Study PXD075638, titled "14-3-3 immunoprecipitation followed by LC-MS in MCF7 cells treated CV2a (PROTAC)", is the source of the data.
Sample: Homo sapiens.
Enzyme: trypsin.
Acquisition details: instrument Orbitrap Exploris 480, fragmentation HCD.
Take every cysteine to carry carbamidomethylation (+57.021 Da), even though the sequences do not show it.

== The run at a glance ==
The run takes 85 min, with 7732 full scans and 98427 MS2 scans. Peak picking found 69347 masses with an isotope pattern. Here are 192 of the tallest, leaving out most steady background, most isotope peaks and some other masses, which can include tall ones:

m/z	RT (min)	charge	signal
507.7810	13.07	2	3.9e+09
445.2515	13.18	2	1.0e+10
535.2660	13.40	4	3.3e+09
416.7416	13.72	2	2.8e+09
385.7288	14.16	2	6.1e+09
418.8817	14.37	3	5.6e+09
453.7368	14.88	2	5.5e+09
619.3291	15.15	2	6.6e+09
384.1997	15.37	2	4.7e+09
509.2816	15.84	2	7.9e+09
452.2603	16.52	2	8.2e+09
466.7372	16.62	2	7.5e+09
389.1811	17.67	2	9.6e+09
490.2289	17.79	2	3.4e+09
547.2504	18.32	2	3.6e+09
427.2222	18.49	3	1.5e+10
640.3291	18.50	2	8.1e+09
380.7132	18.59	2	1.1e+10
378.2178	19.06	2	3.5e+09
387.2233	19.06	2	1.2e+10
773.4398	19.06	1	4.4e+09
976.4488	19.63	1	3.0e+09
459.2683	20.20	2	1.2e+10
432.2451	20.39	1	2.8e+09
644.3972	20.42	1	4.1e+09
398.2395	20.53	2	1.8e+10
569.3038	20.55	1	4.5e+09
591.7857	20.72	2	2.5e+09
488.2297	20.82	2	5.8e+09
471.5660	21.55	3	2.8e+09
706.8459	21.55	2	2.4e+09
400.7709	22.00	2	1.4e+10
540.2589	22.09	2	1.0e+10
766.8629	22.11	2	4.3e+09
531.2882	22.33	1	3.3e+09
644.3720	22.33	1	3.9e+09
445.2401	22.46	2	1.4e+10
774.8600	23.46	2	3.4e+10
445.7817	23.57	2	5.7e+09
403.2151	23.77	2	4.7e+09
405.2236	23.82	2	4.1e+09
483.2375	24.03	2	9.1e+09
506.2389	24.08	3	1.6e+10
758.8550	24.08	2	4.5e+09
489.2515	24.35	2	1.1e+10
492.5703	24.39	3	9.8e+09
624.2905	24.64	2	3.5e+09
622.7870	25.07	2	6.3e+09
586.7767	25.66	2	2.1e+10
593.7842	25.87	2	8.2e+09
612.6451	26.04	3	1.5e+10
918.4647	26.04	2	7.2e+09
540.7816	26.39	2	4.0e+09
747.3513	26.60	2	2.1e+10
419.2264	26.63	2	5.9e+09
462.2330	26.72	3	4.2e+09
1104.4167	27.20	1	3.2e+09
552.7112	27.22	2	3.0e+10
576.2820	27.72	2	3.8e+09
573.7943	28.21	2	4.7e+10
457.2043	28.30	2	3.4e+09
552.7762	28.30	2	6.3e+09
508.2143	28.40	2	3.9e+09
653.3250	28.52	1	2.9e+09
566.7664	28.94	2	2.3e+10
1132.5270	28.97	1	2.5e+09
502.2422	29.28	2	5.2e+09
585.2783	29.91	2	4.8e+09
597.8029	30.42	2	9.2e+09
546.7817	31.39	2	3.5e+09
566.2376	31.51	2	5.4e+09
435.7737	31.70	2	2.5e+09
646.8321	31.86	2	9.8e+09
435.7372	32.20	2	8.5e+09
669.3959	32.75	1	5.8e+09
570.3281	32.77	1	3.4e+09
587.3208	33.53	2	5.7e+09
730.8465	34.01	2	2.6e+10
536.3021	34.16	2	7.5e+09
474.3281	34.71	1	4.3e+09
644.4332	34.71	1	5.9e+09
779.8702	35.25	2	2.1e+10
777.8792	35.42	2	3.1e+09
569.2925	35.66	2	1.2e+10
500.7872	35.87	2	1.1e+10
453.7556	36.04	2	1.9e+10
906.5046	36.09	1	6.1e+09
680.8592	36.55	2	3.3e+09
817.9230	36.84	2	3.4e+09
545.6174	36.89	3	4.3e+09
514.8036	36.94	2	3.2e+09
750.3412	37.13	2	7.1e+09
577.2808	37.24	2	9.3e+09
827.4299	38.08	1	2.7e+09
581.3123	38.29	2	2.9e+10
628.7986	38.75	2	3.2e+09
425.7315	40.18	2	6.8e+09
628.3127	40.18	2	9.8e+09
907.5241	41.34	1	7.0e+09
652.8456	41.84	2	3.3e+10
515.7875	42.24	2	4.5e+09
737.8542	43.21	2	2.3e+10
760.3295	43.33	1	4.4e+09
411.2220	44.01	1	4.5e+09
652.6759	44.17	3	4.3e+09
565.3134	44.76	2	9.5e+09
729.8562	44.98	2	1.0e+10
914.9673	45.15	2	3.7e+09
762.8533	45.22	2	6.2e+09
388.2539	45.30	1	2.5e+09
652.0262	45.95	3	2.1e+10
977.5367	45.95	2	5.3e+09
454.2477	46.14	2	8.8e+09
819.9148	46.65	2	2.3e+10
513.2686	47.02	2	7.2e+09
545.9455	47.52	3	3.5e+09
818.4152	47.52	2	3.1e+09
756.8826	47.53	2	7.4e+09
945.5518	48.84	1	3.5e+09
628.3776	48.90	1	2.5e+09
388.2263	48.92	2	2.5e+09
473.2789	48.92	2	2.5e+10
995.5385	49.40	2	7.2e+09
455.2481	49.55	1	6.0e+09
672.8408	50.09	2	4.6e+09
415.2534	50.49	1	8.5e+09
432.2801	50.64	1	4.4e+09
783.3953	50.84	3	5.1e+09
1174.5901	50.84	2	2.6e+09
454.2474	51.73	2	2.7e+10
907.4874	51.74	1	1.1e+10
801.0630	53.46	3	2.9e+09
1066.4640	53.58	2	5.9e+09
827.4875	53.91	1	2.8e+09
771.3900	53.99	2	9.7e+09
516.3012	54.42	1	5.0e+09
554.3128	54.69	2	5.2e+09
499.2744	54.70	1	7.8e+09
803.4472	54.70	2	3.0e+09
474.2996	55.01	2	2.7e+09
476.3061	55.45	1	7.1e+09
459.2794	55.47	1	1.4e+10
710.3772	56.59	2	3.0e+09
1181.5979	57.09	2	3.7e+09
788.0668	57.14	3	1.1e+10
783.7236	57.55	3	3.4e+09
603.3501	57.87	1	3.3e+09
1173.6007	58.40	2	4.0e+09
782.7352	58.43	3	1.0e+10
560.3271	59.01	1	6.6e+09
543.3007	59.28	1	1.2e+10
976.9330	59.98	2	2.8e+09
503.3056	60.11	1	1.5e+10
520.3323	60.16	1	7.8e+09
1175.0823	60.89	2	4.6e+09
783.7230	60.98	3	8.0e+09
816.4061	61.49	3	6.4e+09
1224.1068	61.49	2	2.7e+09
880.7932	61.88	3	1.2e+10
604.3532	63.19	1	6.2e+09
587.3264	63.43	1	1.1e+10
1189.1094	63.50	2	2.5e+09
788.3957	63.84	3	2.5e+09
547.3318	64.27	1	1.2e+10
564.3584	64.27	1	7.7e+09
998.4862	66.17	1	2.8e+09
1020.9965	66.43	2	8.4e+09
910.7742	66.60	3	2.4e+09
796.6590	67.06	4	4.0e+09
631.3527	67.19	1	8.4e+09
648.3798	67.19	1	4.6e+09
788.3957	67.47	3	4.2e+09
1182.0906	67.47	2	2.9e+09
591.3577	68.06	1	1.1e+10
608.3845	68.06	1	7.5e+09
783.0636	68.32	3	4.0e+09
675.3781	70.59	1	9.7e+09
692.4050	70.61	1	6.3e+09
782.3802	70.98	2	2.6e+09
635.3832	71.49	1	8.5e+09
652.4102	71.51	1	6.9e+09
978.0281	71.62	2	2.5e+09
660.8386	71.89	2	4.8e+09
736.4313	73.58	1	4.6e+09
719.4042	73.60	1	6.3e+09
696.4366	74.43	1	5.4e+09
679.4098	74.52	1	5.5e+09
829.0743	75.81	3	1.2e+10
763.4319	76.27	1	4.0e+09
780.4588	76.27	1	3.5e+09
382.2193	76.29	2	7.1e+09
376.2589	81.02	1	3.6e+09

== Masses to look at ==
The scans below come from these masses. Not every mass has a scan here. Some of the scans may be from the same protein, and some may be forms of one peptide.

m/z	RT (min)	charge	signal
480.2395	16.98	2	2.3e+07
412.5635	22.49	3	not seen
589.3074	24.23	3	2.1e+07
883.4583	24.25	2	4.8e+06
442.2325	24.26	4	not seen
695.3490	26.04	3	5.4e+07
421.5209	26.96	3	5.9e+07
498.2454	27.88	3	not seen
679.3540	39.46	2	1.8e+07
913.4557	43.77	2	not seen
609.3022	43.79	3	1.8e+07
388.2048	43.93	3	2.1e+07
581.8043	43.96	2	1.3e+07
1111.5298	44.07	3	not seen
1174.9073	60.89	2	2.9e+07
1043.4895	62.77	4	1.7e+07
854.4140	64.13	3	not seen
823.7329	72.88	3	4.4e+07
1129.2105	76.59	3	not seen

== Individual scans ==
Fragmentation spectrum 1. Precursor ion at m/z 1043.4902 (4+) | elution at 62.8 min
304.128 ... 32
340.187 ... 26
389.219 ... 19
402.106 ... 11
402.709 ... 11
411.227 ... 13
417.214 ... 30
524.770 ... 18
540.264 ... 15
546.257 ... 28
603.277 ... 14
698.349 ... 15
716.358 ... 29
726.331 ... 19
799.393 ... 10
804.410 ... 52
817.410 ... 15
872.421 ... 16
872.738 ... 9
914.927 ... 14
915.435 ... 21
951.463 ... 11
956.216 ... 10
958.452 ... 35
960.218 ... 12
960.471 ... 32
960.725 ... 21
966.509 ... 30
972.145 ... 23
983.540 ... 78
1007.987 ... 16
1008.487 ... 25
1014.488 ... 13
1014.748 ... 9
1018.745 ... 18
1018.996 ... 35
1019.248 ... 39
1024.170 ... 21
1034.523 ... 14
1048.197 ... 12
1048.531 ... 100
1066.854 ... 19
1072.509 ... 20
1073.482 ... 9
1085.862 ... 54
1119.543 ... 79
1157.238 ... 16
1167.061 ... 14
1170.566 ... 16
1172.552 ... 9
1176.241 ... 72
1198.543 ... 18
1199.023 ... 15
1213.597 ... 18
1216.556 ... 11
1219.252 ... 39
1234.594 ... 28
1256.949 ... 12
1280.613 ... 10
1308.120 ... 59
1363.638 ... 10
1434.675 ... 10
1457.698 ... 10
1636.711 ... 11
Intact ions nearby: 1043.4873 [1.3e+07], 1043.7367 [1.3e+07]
Peak labels: 804.410 y8; 402.709 y8(2+); 1048.531 y10 +PF; 524.770 y10(2+); 1234.594 y12 +GE; 1363.638 y13 +E; 1434.675 y14 +A; 1008.487 y19(2+); 1198.543 b22(2+)
Peptide call: WSSSAAAVAVQQCHENDSPQLEPLEAEGEPFPDATTTAK selected as M+2
Confidence in the match: uncertain, 45%
Close rivals: WSSSAAAVAVQQCHEN(+0.98)DSPQLEPLEAEGEPFPDATTTAK selected as M+1 (outside chance, 10%)
From: Beta/gamma crystallin domain-containing protein 1 (CRYBG1, Q9Y4K1), if the peptide is right

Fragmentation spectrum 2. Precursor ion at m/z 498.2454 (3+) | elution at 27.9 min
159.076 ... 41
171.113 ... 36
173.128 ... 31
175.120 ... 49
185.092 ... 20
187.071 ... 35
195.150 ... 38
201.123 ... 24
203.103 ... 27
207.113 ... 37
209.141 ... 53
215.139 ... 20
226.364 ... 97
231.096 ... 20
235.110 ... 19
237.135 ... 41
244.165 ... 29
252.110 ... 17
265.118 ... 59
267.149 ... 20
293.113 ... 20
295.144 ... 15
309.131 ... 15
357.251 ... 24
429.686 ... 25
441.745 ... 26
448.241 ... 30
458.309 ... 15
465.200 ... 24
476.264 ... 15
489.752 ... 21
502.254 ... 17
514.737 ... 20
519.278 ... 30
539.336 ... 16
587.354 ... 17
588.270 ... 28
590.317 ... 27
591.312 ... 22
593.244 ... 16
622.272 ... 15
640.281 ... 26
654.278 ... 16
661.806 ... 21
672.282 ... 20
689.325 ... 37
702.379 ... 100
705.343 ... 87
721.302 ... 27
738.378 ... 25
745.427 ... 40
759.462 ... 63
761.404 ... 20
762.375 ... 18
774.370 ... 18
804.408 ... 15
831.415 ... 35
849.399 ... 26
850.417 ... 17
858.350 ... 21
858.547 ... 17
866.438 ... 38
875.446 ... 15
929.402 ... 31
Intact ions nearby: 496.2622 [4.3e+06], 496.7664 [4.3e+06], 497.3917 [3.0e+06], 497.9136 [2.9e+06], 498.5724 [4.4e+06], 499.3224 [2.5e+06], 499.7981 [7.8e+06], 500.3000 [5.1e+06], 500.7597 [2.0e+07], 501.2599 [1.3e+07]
Peak labels: 175.120 y1 +R; 593.244 y6; 721.302 y7 +Q; 858.350 y8 +H; 429.686 y8(2+); 929.402 y9 +A; 465.200 y9(2+); 514.737 y10(2+) +V; 588.270 y11(2+) +F; 661.806 y12(2+) +F; 171.113 b2 +VA
Peptide call: VAFFVAHQCGGGSR
Confidence in the match: probable, 90%
From: F-box only protein 46 (FBXO46, Q6PJ61)

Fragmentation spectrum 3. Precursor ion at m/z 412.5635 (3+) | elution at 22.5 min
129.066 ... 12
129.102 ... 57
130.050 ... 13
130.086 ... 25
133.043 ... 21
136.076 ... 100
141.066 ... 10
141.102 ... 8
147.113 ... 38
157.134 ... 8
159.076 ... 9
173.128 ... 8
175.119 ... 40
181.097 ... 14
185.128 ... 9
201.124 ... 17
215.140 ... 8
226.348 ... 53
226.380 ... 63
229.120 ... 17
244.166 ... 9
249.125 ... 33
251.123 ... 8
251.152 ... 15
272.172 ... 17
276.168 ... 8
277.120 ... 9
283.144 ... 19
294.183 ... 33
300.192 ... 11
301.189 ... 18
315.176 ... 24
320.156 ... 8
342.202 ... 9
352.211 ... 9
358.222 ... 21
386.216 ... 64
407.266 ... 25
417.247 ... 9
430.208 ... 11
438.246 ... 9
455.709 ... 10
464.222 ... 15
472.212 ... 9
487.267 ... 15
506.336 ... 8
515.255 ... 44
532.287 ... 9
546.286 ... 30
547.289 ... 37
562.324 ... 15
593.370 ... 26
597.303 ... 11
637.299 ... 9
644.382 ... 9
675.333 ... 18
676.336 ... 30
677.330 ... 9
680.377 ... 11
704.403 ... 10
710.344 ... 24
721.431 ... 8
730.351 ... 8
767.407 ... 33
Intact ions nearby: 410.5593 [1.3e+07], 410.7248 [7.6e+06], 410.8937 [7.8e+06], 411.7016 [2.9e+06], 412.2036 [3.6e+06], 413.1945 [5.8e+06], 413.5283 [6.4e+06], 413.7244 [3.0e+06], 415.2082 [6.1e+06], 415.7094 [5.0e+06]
Peak labels: 147.113 y1 +K; 294.183 y2 +F; 407.266 y3 +L; 506.336 y4 +V; 593.370 y5 +S; 721.431 y6 +Q; 315.176 b3 +RAS; 386.216 b4 +A; 515.255 b5 +E; 730.351 b7 +QS; 129.102 y1-H2O; 130.086 y1-NH3; 704.403 y6-NH3; 352.211 y6-H2O(2+); 249.125 b5-H2O(2+); 358.222 a4; 487.267 a5; 300.192 int. SVL
Peptide call: RASAEQSVLFK
Confidence in the match: secure, 99%
From: Beta/gamma crystallin domain-containing protein 1 (CRYBG1, Q9Y4K1)
Further peaks fit a co-eluting peptide: FYCSELHGPK, 3+, precursor 413.19. Ions: 244.166 y2; 301.189 y3; 438.246 y4; 680.377 y6; 767.407 y7

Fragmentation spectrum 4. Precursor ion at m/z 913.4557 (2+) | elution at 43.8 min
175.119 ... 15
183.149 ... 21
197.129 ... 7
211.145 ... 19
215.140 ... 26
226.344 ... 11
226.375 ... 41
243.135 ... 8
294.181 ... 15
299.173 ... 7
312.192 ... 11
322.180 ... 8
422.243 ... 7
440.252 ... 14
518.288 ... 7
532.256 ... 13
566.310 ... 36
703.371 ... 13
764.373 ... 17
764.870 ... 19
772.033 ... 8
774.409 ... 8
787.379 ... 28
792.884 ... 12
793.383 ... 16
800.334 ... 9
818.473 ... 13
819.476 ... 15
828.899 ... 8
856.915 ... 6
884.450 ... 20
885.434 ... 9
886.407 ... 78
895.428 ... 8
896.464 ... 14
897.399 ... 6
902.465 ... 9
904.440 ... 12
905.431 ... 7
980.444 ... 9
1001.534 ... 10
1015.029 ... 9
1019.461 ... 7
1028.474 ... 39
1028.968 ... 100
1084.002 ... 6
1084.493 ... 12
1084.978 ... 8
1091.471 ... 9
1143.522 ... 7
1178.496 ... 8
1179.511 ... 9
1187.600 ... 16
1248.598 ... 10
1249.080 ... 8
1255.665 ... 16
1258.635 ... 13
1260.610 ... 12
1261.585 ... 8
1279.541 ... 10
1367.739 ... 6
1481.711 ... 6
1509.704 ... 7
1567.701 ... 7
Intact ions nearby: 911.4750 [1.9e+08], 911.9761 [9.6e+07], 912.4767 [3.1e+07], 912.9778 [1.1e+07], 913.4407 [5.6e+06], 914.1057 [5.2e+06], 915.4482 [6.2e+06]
Peak labels: 175.119 y1 +R; 566.310 y4 +PFF; 703.371 y5 +H; 774.409 y6 +A; 902.465 y7 +Q; 1001.534 y8 +V; 1187.600 y10 +GE; 1258.635 y11 +A; 764.373 y14(2+) +PGD; 792.884 y15(2+) +G; 856.915 y17(2+) +GA; 299.173 b4; 1260.610 b14; 885.434 y7-NH3; 764.870 y14(2+) 13C; 793.383 y15(2+) 13C
Peptide call: LGAGPGDAGEVQAHPFFR
Confidence in the match: secure, 99%
From: Ribosomal protein S6 kinase beta-1 (RPS6KB1, P23443)

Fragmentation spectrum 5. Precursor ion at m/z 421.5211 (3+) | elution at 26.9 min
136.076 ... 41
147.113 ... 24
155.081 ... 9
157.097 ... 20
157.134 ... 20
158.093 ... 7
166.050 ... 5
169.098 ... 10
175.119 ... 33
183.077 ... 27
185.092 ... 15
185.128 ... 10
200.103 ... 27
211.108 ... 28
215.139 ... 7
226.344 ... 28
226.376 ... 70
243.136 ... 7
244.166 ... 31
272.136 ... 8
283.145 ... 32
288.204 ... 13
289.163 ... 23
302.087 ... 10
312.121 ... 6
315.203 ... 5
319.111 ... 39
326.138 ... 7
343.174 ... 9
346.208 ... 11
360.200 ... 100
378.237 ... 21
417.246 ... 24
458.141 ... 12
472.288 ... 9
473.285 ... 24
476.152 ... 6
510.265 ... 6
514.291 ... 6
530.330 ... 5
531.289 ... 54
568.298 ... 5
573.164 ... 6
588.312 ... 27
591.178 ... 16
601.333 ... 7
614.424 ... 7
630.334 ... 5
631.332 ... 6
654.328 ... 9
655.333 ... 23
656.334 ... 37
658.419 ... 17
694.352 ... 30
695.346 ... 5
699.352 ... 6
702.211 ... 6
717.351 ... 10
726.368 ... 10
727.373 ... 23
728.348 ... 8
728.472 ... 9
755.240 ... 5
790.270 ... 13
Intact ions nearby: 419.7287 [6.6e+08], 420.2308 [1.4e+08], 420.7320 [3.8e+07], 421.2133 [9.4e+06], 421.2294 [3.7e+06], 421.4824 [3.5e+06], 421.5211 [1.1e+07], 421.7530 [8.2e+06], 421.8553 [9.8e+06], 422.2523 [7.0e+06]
Peak labels: no ion series assigned
Peptide call: unknown

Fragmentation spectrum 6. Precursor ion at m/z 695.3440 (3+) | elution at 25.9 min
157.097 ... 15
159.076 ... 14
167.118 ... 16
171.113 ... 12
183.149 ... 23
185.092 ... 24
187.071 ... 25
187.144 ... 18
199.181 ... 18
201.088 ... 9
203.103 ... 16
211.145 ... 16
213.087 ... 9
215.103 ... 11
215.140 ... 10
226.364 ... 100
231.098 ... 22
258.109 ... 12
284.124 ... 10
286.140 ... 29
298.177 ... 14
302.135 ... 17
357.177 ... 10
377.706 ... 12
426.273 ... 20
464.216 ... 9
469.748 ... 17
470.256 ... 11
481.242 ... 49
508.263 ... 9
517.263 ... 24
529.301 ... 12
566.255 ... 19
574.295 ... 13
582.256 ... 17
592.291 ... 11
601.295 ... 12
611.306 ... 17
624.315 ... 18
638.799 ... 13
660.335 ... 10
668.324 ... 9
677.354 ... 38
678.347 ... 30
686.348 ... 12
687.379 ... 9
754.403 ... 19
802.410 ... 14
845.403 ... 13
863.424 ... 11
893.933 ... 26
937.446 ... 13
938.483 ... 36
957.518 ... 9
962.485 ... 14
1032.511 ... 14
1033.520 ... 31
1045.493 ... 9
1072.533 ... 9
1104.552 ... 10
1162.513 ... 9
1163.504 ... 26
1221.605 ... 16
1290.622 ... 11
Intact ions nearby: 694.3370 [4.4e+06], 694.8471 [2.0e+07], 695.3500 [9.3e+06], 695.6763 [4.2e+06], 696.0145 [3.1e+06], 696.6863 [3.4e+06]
Peak labels: 171.113 y3(2+) +PPK; 754.403 y6 +PCR; 377.706 y6(2+); 938.483 y8 +PS; 469.748 y8(2+); 1221.605 y11 +PGE; 611.306 y11(2+); 845.403 y16(2+); 893.933 y17(2+) +P; 937.446 y18(2+) +S; 211.145 b2 +PL; 298.177 b3 +S; 863.424 b9; 183.149 a2; 284.124 int. PGE; 566.255 int. PPAQGD
Peptide call: PLSPPAQGDPGEPSPCRPPK
Confidence in the match: probable, 90%
From: Beta/gamma crystallin domain-containing protein 1 (CRYBG1, Q9Y4K1)

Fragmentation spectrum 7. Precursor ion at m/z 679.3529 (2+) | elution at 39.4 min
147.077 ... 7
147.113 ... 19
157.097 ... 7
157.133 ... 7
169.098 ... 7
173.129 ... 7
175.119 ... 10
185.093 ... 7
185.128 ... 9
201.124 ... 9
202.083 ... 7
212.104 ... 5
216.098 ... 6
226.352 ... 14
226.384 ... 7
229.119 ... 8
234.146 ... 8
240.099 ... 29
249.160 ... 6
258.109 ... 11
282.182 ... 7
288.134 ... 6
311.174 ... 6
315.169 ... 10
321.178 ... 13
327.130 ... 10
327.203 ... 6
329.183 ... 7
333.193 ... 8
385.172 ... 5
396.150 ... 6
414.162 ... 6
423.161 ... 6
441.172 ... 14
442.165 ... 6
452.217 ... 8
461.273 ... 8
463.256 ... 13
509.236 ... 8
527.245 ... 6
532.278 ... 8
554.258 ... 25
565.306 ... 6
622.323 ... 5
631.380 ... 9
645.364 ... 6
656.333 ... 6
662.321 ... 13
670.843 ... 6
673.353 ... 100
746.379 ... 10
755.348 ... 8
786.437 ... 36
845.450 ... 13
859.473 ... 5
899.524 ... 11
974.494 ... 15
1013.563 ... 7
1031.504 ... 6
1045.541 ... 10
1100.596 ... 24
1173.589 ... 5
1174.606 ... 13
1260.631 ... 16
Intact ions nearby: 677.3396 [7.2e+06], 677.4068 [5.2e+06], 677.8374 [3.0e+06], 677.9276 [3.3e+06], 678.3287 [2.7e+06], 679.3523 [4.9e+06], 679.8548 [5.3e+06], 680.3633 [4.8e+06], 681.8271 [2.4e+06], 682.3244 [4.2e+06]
Peak labels: 147.113 y1 +K; 461.273 y4 +NSL; 673.353 y6 +PD; 786.437 y7 +L; 899.524 y8 +L; 1013.563 y9 +N; 1100.596 y10 +S; 258.109 b2 +EQ; 240.099 b2-H2O; 327.130 b3-H2O; 441.172 b4-H2O; 554.258 b5-H2O; 670.843 prec-NH3(2+); 173.129 int. SL-CO; 201.124 int. SL; 202.083 int. SN; 216.098 int. QS; 315.169 int. SNL; 414.162 int. PDNS; 527.245 int. PDNSL
Peptide call: EQSNLLPDNSLK
Confidence in the match: secure, 99%
From: Beta/gamma crystallin domain-containing protein 1 (CRYBG1, Q9Y4K1)

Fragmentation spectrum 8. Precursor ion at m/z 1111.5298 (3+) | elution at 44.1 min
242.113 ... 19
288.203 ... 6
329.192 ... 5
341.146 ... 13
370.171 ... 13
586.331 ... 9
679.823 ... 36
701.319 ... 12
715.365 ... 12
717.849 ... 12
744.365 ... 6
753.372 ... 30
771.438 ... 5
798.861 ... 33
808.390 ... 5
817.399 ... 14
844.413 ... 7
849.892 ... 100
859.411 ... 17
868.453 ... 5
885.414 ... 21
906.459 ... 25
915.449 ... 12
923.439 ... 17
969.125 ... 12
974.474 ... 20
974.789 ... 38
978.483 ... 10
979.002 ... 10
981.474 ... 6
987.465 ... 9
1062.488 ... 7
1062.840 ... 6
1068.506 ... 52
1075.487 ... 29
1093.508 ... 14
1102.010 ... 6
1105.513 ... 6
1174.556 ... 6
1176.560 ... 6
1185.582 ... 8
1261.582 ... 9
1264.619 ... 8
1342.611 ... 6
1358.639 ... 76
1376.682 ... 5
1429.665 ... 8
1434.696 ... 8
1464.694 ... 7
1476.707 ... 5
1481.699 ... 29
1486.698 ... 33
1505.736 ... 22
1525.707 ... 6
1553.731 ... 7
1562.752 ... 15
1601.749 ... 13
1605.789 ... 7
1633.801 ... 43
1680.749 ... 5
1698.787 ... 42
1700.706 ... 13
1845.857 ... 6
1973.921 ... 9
Peak labels: 329.192 y3 +GPR; 586.331 y6 +GSL; 715.365 y7 +E; 844.413 y8 +E; 915.449 y9 +A; 1075.487 y10 +C; 1174.556 y11 +V; 1261.582 y12 +S; 1358.639 y13 +P; 679.823 y13(2+); 1429.665 y14 +A; 1486.698 y15 +G; 1601.749 y16 +N(+0.98); 1698.787 y17 +P; 849.892 y17(2+); 885.414 y18(2+) +A; 1481.699 y30(2+); 1553.731 y32(2+) +GS; 1068.506 y33(3+) +P; 370.171 b5; 981.474 b10; 1376.682 b15; 1562.752 b17 +GE; 1633.801 b18 +A; 817.399 b18(2+); 1845.857 b20 +PN(+0.98); 923.439 b20(2+); 1973.921 b22 +GA; 987.465 b22(2+); 1680.749 y17-H2O; 808.390 b18-H2O(2+); 1605.789 a18; 1105.513 prec-NH3(3+); 242.113 int. PGS; 341.146 int. APN(+0.98)G
Peptide call: GAPGSPTQERPAGGLGEAPN(+0.98)GAPSVCAEEGSLGPR selected as M+1
Confidence in the match: probable, 90%
From: Beta/gamma crystallin domain-containing protein 1 (CRYBG1, Q9Y4K1)

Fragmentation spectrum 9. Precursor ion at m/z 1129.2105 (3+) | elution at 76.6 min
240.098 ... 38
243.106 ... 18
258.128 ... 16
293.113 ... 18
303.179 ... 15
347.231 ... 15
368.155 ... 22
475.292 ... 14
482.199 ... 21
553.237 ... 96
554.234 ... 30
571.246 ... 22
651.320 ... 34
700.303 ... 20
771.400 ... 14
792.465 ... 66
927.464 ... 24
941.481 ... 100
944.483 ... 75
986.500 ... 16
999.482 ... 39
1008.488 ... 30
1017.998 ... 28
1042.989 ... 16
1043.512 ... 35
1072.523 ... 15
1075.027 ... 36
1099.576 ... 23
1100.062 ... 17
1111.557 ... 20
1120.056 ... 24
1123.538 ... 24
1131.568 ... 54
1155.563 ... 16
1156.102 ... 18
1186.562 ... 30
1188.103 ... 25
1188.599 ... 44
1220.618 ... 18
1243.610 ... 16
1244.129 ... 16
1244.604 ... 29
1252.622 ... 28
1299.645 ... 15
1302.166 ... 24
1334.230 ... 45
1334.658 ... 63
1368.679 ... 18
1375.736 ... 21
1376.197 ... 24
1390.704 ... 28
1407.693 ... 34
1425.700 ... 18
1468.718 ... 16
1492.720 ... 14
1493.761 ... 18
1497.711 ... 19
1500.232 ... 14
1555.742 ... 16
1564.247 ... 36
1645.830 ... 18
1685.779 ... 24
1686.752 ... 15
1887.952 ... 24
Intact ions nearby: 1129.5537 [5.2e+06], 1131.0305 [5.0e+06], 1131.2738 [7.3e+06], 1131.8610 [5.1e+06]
Peak labels: 1111.557 y19(2+); 1368.679 y24(2+); 1425.700 y25(2+) +N; 1564.247 y28(2+) +GGY; 258.128 b2 +AW; 1555.742 y28-NH3(2+); 1072.523 b20-H2O(2+)
Peptide call: AWGGYNGELQSLRPILGDFSNAHMIMYSEK selected as M+1
Confidence in the match: uncertain, 60%
From: Beta/gamma crystallin domain-containing protein 1 (CRYBG1, Q9Y4K1), if the peptide is right

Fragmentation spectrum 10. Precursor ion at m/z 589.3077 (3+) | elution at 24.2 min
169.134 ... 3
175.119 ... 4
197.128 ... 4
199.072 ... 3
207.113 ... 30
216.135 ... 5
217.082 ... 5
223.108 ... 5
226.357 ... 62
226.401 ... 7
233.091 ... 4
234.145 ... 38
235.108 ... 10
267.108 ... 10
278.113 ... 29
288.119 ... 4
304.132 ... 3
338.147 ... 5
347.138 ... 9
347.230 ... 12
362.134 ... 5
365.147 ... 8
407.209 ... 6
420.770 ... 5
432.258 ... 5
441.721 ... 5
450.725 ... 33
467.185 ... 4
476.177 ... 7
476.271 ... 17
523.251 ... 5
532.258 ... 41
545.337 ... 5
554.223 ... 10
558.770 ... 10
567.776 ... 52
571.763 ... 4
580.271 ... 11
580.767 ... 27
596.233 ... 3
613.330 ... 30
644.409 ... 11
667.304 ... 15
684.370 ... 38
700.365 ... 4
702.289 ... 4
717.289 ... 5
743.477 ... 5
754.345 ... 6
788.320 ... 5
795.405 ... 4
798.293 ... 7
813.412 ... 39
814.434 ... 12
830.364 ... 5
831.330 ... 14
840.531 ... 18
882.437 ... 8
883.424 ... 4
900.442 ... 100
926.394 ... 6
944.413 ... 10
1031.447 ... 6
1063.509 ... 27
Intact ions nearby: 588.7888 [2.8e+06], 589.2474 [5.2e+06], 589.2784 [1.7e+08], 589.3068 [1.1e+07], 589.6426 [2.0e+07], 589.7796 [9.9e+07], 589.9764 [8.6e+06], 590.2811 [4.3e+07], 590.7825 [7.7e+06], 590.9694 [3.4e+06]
Peak labels: 175.119 y1 +R; 432.258 y4 +GSI; 545.337 y5 +I; 644.409 y6 +V; 743.477 y7 +V; 840.531 y8 +P; 420.770 y8(2+); 267.108 b2 +HE; 467.185 b4 +EA; 596.233 b5 +E; 798.293 b7 +SD; 926.394 b8 +K
Peptide call: HEEAESDKPVVIGSIR
Confidence in the match: probable, 90%
From: Beta/gamma crystallin domain-containing protein 1 (CRYBG1, Q9Y4K1)

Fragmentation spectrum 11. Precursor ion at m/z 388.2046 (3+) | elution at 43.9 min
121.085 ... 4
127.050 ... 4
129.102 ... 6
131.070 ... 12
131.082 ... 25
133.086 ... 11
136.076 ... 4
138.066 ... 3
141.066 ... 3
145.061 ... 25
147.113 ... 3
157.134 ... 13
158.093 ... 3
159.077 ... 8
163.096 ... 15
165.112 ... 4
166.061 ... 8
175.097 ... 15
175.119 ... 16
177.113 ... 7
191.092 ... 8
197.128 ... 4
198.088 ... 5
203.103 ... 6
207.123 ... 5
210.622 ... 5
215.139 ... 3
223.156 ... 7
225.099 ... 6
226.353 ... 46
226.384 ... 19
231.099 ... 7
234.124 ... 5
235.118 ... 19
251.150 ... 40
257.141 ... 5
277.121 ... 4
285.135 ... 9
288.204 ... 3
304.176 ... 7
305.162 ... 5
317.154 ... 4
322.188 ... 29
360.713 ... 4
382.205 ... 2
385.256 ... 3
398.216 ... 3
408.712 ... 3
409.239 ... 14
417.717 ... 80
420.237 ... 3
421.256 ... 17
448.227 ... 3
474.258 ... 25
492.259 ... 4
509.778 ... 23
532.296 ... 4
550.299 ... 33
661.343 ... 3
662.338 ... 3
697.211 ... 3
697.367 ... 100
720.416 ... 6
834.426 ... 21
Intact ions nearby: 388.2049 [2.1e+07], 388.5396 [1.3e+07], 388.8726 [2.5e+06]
Peak labels: 175.119 y1 +R; 322.188 y2 +F; 421.256 y3 +V; 550.299 y4 +E; 697.367 y5 +F; 834.426 y6 +H; 417.717 y6(2+); 474.258 y7(2+) +L; 509.778 y8(2+) +A; 145.061 b2 +GS; 158.093 y1-NH3; 304.176 y2-H2O; 305.162 y2-NH3; 408.712 y6-H2O(2+); 127.050 b2-H2O; 198.088 b3-H2O; 448.227 b5-H2O; 382.205 prec-H2O(3+); 131.082 int. SA-CO; 141.066 int. SA-H2O; 159.077 int. SA; 223.156 int. LH-CO; 251.150 int. LH; 257.141 int. HF-CO; 277.121 int. FE; 285.135 int. HF; 398.216 int. LHF
Peptide call: GSALHFEVFR
Confidence in the match: secure, 99%
From: SH2 domain-containing protein 3A (SH2D3A, Q9BRG2)

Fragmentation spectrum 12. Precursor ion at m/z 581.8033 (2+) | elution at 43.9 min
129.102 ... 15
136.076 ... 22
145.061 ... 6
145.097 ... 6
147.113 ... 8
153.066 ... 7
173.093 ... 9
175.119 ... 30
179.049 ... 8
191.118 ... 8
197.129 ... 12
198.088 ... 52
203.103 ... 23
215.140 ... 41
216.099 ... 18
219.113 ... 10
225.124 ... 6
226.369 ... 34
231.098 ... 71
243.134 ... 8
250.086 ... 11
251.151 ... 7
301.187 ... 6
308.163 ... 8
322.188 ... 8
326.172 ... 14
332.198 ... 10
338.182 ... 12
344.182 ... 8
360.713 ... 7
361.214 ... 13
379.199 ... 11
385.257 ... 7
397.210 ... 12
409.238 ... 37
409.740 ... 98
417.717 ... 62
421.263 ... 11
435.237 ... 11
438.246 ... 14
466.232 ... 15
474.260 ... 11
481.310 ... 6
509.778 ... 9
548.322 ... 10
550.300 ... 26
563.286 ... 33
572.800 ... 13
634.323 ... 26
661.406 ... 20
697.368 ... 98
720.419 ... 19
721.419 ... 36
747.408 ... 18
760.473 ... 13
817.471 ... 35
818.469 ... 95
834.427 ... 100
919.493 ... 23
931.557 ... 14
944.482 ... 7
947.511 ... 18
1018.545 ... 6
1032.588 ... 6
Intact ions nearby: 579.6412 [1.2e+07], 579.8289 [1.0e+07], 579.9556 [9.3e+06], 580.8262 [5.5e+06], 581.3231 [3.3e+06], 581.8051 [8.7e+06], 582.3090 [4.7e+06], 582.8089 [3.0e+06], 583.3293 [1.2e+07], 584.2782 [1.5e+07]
Same neutral mass as scan 11, at another charge and at about the same time. The peaks in common include scan 11's y1, y2, y4, y5, y6, y6(2+), y7(2+) and y8(2+).
Peak labels: 175.119 y1 +R; 322.188 y2 +F; 550.300 y4 +EV; 697.368 y5 +F; 834.427 y6 +H; 417.717 y6(2+); 947.511 y7 +L; 474.260 y7(2+); 1018.545 y8 +A; 509.778 y8(2+); 145.061 b2 +GS; 216.099 b3 +A; 198.088 b3-H2O; 572.800 prec-H2O(2+)
Peptide call: GSALHFEVFR
Confidence in the match: secure, 99%
From: SH2 domain-containing protein 3A (SH2D3A, Q9BRG2)

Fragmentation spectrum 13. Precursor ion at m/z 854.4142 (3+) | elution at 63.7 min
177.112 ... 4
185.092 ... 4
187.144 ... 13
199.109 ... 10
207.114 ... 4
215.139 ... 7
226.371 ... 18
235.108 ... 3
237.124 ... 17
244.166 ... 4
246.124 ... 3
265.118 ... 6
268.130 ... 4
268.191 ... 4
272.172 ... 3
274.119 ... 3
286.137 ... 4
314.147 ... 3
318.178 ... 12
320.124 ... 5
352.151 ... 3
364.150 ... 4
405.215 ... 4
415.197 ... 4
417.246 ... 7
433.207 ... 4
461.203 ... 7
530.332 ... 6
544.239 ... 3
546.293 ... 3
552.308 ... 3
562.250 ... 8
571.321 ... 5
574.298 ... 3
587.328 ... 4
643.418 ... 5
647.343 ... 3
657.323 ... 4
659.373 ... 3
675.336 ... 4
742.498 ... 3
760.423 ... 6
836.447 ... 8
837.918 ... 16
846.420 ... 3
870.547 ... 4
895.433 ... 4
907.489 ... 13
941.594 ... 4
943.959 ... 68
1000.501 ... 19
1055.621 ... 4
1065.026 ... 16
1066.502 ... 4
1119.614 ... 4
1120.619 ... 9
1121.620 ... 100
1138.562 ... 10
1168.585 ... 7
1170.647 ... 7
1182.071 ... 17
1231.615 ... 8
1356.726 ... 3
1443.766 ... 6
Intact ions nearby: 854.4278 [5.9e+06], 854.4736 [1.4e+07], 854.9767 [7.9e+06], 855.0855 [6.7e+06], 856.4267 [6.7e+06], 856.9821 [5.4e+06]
Peak labels: 272.172 y2 +PR; 1231.615 y10; 837.918 y14(2+); 895.433 y15(2+) +D; 943.959 y16(2+) +P; 1000.501 y17(2+) +L; 1065.026 y18(2+) +E; 1138.562 y19(2+) +F; 1182.071 y20(2+) +S; 199.109 b2 +TP; 286.137 b3 +S; 433.207 b4 +F; 562.250 b5 +E; 675.336 b6 +L; 268.130 b3-H2O; 415.197 b4-H2O; 544.239 b5-H2O; 657.323 b6-H2O; 405.215 a4; 647.343 a6; 364.150 int. SFE; 461.203 int. PSFE
Peptide call: TPSFELPDASERPPTYCELVPR
Confidence in the match: probable, 90%
From: SH2 domain-containing protein 3A (SH2D3A, Q9BRG2)

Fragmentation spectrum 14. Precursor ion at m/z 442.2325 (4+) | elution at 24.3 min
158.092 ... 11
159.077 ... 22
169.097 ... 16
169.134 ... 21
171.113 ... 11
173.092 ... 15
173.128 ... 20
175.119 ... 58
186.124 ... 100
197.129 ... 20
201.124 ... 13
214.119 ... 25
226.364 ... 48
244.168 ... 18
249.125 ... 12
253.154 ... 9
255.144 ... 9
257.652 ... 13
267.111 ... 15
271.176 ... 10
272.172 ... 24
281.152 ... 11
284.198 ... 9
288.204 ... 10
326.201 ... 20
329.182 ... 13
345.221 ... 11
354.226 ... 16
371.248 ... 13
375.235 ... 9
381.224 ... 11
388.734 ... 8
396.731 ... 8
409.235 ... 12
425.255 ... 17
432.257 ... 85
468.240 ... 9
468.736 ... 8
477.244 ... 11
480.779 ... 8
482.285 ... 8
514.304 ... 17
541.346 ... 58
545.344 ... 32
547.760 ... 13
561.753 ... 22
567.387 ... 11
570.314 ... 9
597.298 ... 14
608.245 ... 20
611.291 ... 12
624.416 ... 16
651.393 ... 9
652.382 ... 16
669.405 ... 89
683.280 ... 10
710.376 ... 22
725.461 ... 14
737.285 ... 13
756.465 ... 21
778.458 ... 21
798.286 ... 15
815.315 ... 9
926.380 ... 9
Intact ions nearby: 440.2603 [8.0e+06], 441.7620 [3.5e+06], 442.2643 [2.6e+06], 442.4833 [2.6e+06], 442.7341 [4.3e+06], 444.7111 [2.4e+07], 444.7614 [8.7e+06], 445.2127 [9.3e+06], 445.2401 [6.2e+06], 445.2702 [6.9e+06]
The same neutral mass as scan 10, in a different charge state and at about the same time. Shared peaks include scan 10's b2, b7, b8, y1, y4 and y5.
Peak labels: 175.119 y1 +R; 288.204 y2 +I; 375.235 y3 +S; 432.257 y4 +G; 545.344 y5 +I; 267.111 b2 +HE; 798.286 b7; 926.380 b8 +K; 561.753 b10(2+) +PV; 611.291 b11(2+) +V; 158.092 y1-NH3; 271.176 y2-NH3; 725.461 y7-H2O
Peptide call: HEEAESDKPVVIGSIR
Confidence in the match: secure, 99%
From: Beta/gamma crystallin domain-containing protein 1 (CRYBG1, Q9Y4K1)

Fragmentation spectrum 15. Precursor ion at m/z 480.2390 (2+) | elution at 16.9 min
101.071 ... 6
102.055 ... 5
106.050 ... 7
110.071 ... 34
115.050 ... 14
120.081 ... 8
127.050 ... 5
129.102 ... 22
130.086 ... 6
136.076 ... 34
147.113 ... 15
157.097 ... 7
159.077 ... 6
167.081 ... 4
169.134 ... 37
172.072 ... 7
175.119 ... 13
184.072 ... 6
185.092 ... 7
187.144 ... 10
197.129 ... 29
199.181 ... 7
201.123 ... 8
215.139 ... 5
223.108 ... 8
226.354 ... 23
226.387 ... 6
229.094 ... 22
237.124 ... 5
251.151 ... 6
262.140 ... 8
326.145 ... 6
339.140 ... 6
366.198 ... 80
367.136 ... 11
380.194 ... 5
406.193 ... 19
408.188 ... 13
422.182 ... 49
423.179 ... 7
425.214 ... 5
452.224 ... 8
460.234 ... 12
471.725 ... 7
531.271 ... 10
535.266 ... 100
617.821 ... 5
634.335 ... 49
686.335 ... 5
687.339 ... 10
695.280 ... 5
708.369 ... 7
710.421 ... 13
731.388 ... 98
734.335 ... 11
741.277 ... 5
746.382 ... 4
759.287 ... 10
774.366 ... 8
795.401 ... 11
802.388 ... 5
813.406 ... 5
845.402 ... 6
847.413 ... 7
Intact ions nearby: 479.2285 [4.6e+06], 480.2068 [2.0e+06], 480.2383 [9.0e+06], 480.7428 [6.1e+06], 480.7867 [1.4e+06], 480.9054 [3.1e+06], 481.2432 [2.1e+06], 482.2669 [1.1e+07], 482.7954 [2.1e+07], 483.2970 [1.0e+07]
Peak labels: 175.119 y1 +R; 422.182 y3 +SC; 535.266 y4 +I; 634.335 y5 +V; 731.388 y6 +P; 366.198 y6(2+); 115.050 b2 +GG; 229.094 b3 +N; 326.145 b4 +P; 425.214 b5 +V; 408.188 b5-NH3; 471.725 prec-NH3(2+); 169.134 int. PV-CO; 172.072 int. GN; 197.129 int. PV; 201.123 int. IS
Peptide call: GGNPVISCR
Confidence in the match: secure, 99%
From: SH2 domain-containing protein 3A (SH2D3A, Q9BRG2)

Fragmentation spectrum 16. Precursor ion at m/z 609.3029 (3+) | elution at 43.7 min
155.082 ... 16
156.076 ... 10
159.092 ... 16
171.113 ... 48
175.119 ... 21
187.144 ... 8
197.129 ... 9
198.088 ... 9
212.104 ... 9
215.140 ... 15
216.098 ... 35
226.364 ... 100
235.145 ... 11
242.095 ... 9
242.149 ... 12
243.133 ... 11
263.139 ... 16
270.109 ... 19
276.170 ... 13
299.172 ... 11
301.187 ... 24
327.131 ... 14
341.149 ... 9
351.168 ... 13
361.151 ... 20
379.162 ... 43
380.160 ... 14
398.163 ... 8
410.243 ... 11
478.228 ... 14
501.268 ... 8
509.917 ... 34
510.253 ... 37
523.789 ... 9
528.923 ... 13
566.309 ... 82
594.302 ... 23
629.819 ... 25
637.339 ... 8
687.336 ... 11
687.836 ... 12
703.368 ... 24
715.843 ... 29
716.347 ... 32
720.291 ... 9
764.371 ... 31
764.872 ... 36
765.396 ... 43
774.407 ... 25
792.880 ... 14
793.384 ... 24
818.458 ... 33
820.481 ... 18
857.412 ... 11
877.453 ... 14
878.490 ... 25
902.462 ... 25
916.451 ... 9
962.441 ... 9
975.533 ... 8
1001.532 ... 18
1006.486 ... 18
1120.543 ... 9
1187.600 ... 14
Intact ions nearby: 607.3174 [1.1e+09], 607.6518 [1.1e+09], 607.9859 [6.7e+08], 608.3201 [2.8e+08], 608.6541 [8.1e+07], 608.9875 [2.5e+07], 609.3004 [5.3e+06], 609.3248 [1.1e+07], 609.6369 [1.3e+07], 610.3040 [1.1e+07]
The same neutral mass as scan 4, in a different charge state and at about the same time. Shared peaks include scan 4's y4, y5, y6, y7, y8, y10, y14(2+) and y15(2+).
Peak labels: 175.119 y1 +R; 566.309 y4 +PFF; 703.368 y5 +H; 774.407 y6 +A; 902.462 y7 +Q; 1001.532 y8 +V; 501.268 y8(2+); 1187.600 y10 +GE; 594.302 y10(2+); 629.819 y11(2+) +A; 687.336 y12(2+) +D; 715.843 y13(2+) +G; 764.371 y14(2+) +P; 792.880 y15(2+) +G; 528.923 y15(3+); 171.113 b2 +LG; 242.149 b3 +A; 299.172 b4 +G; 212.104 int. GPG; 270.109 int. PGD; 327.131 int. GPGD; 687.836 y12(2+) 13C; 716.347 y13(2+) 13C; 764.872 y14(2+) 13C; 793.384 y15(2+) 13C
Peptide call: LGAGPGDAGEVQAHPFFR
Confidence in the match: secure, 99%
From: Ribosomal protein S6 kinase beta-1 (RPS6KB1, P23443)

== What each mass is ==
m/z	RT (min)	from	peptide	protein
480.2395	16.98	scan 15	GGNPVISCR	SH2D3A
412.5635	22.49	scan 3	RASAEQSVLFK	CRYBG1
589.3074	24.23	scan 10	HEEAESDKPVVIGSIR	CRYBG1
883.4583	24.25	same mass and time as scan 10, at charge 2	HEEAESDKPVVIGSIR	CRYBG1
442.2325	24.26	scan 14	HEEAESDKPVVIGSIR	CRYBG1
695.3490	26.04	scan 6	PLSPPAQGDPGEPSPCRPPK	CRYBG1
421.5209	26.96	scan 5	unknown	-
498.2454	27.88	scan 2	VAFFVAHQCGGGSR	FBXO46
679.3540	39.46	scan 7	EQSNLLPDNSLK	CRYBG1
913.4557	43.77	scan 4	LGAGPGDAGEVQAHPFFR	RPS6KB1
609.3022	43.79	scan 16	LGAGPGDAGEVQAHPFFR	RPS6KB1
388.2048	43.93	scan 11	GSALHFEVFR	SH2D3A
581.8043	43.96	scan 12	GSALHFEVFR	SH2D3A
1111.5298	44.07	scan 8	GAPGSPTQERPAGGLGEAPN(+0.98)GAPSVCAEEGSLGPR selected as M+1	CRYBG1
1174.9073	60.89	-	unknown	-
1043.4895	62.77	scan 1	WSSSAAAVAVQQCHENDSPQLEPLEAEGEPFPDATTTAK selected as M+2 (only a guess)	CRYBG1, if the peptide is right
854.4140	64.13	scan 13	TPSFELPDASERPPTYCELVPR	SH2D3A
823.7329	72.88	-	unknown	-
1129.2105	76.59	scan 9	AWGGYNGELQSLRPILGDFSNAHMIMYSEK selected as M+1 (uncertain)	CRYBG1, if the peptide is right

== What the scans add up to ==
- Scans 3, 6, 7, 8, 10 and 14: 5 peptides of Beta/gamma crystallin domain-containing protein 1 (CRYBG1, Q9Y4K1). These scans cover residues 2-21, 295-329, 1191-1201, 1299-1310 and 1507-1522 of its 2131 residues. Scans 1 and 9 may belong here too.
- Scans 11, 12, 13 and 15: 3 peptides of SH2 domain-containing protein 3A (SH2D3A, Q9BRG2). These scans cover residues 44-52, 55-64 and 216-237 of its 576 residues.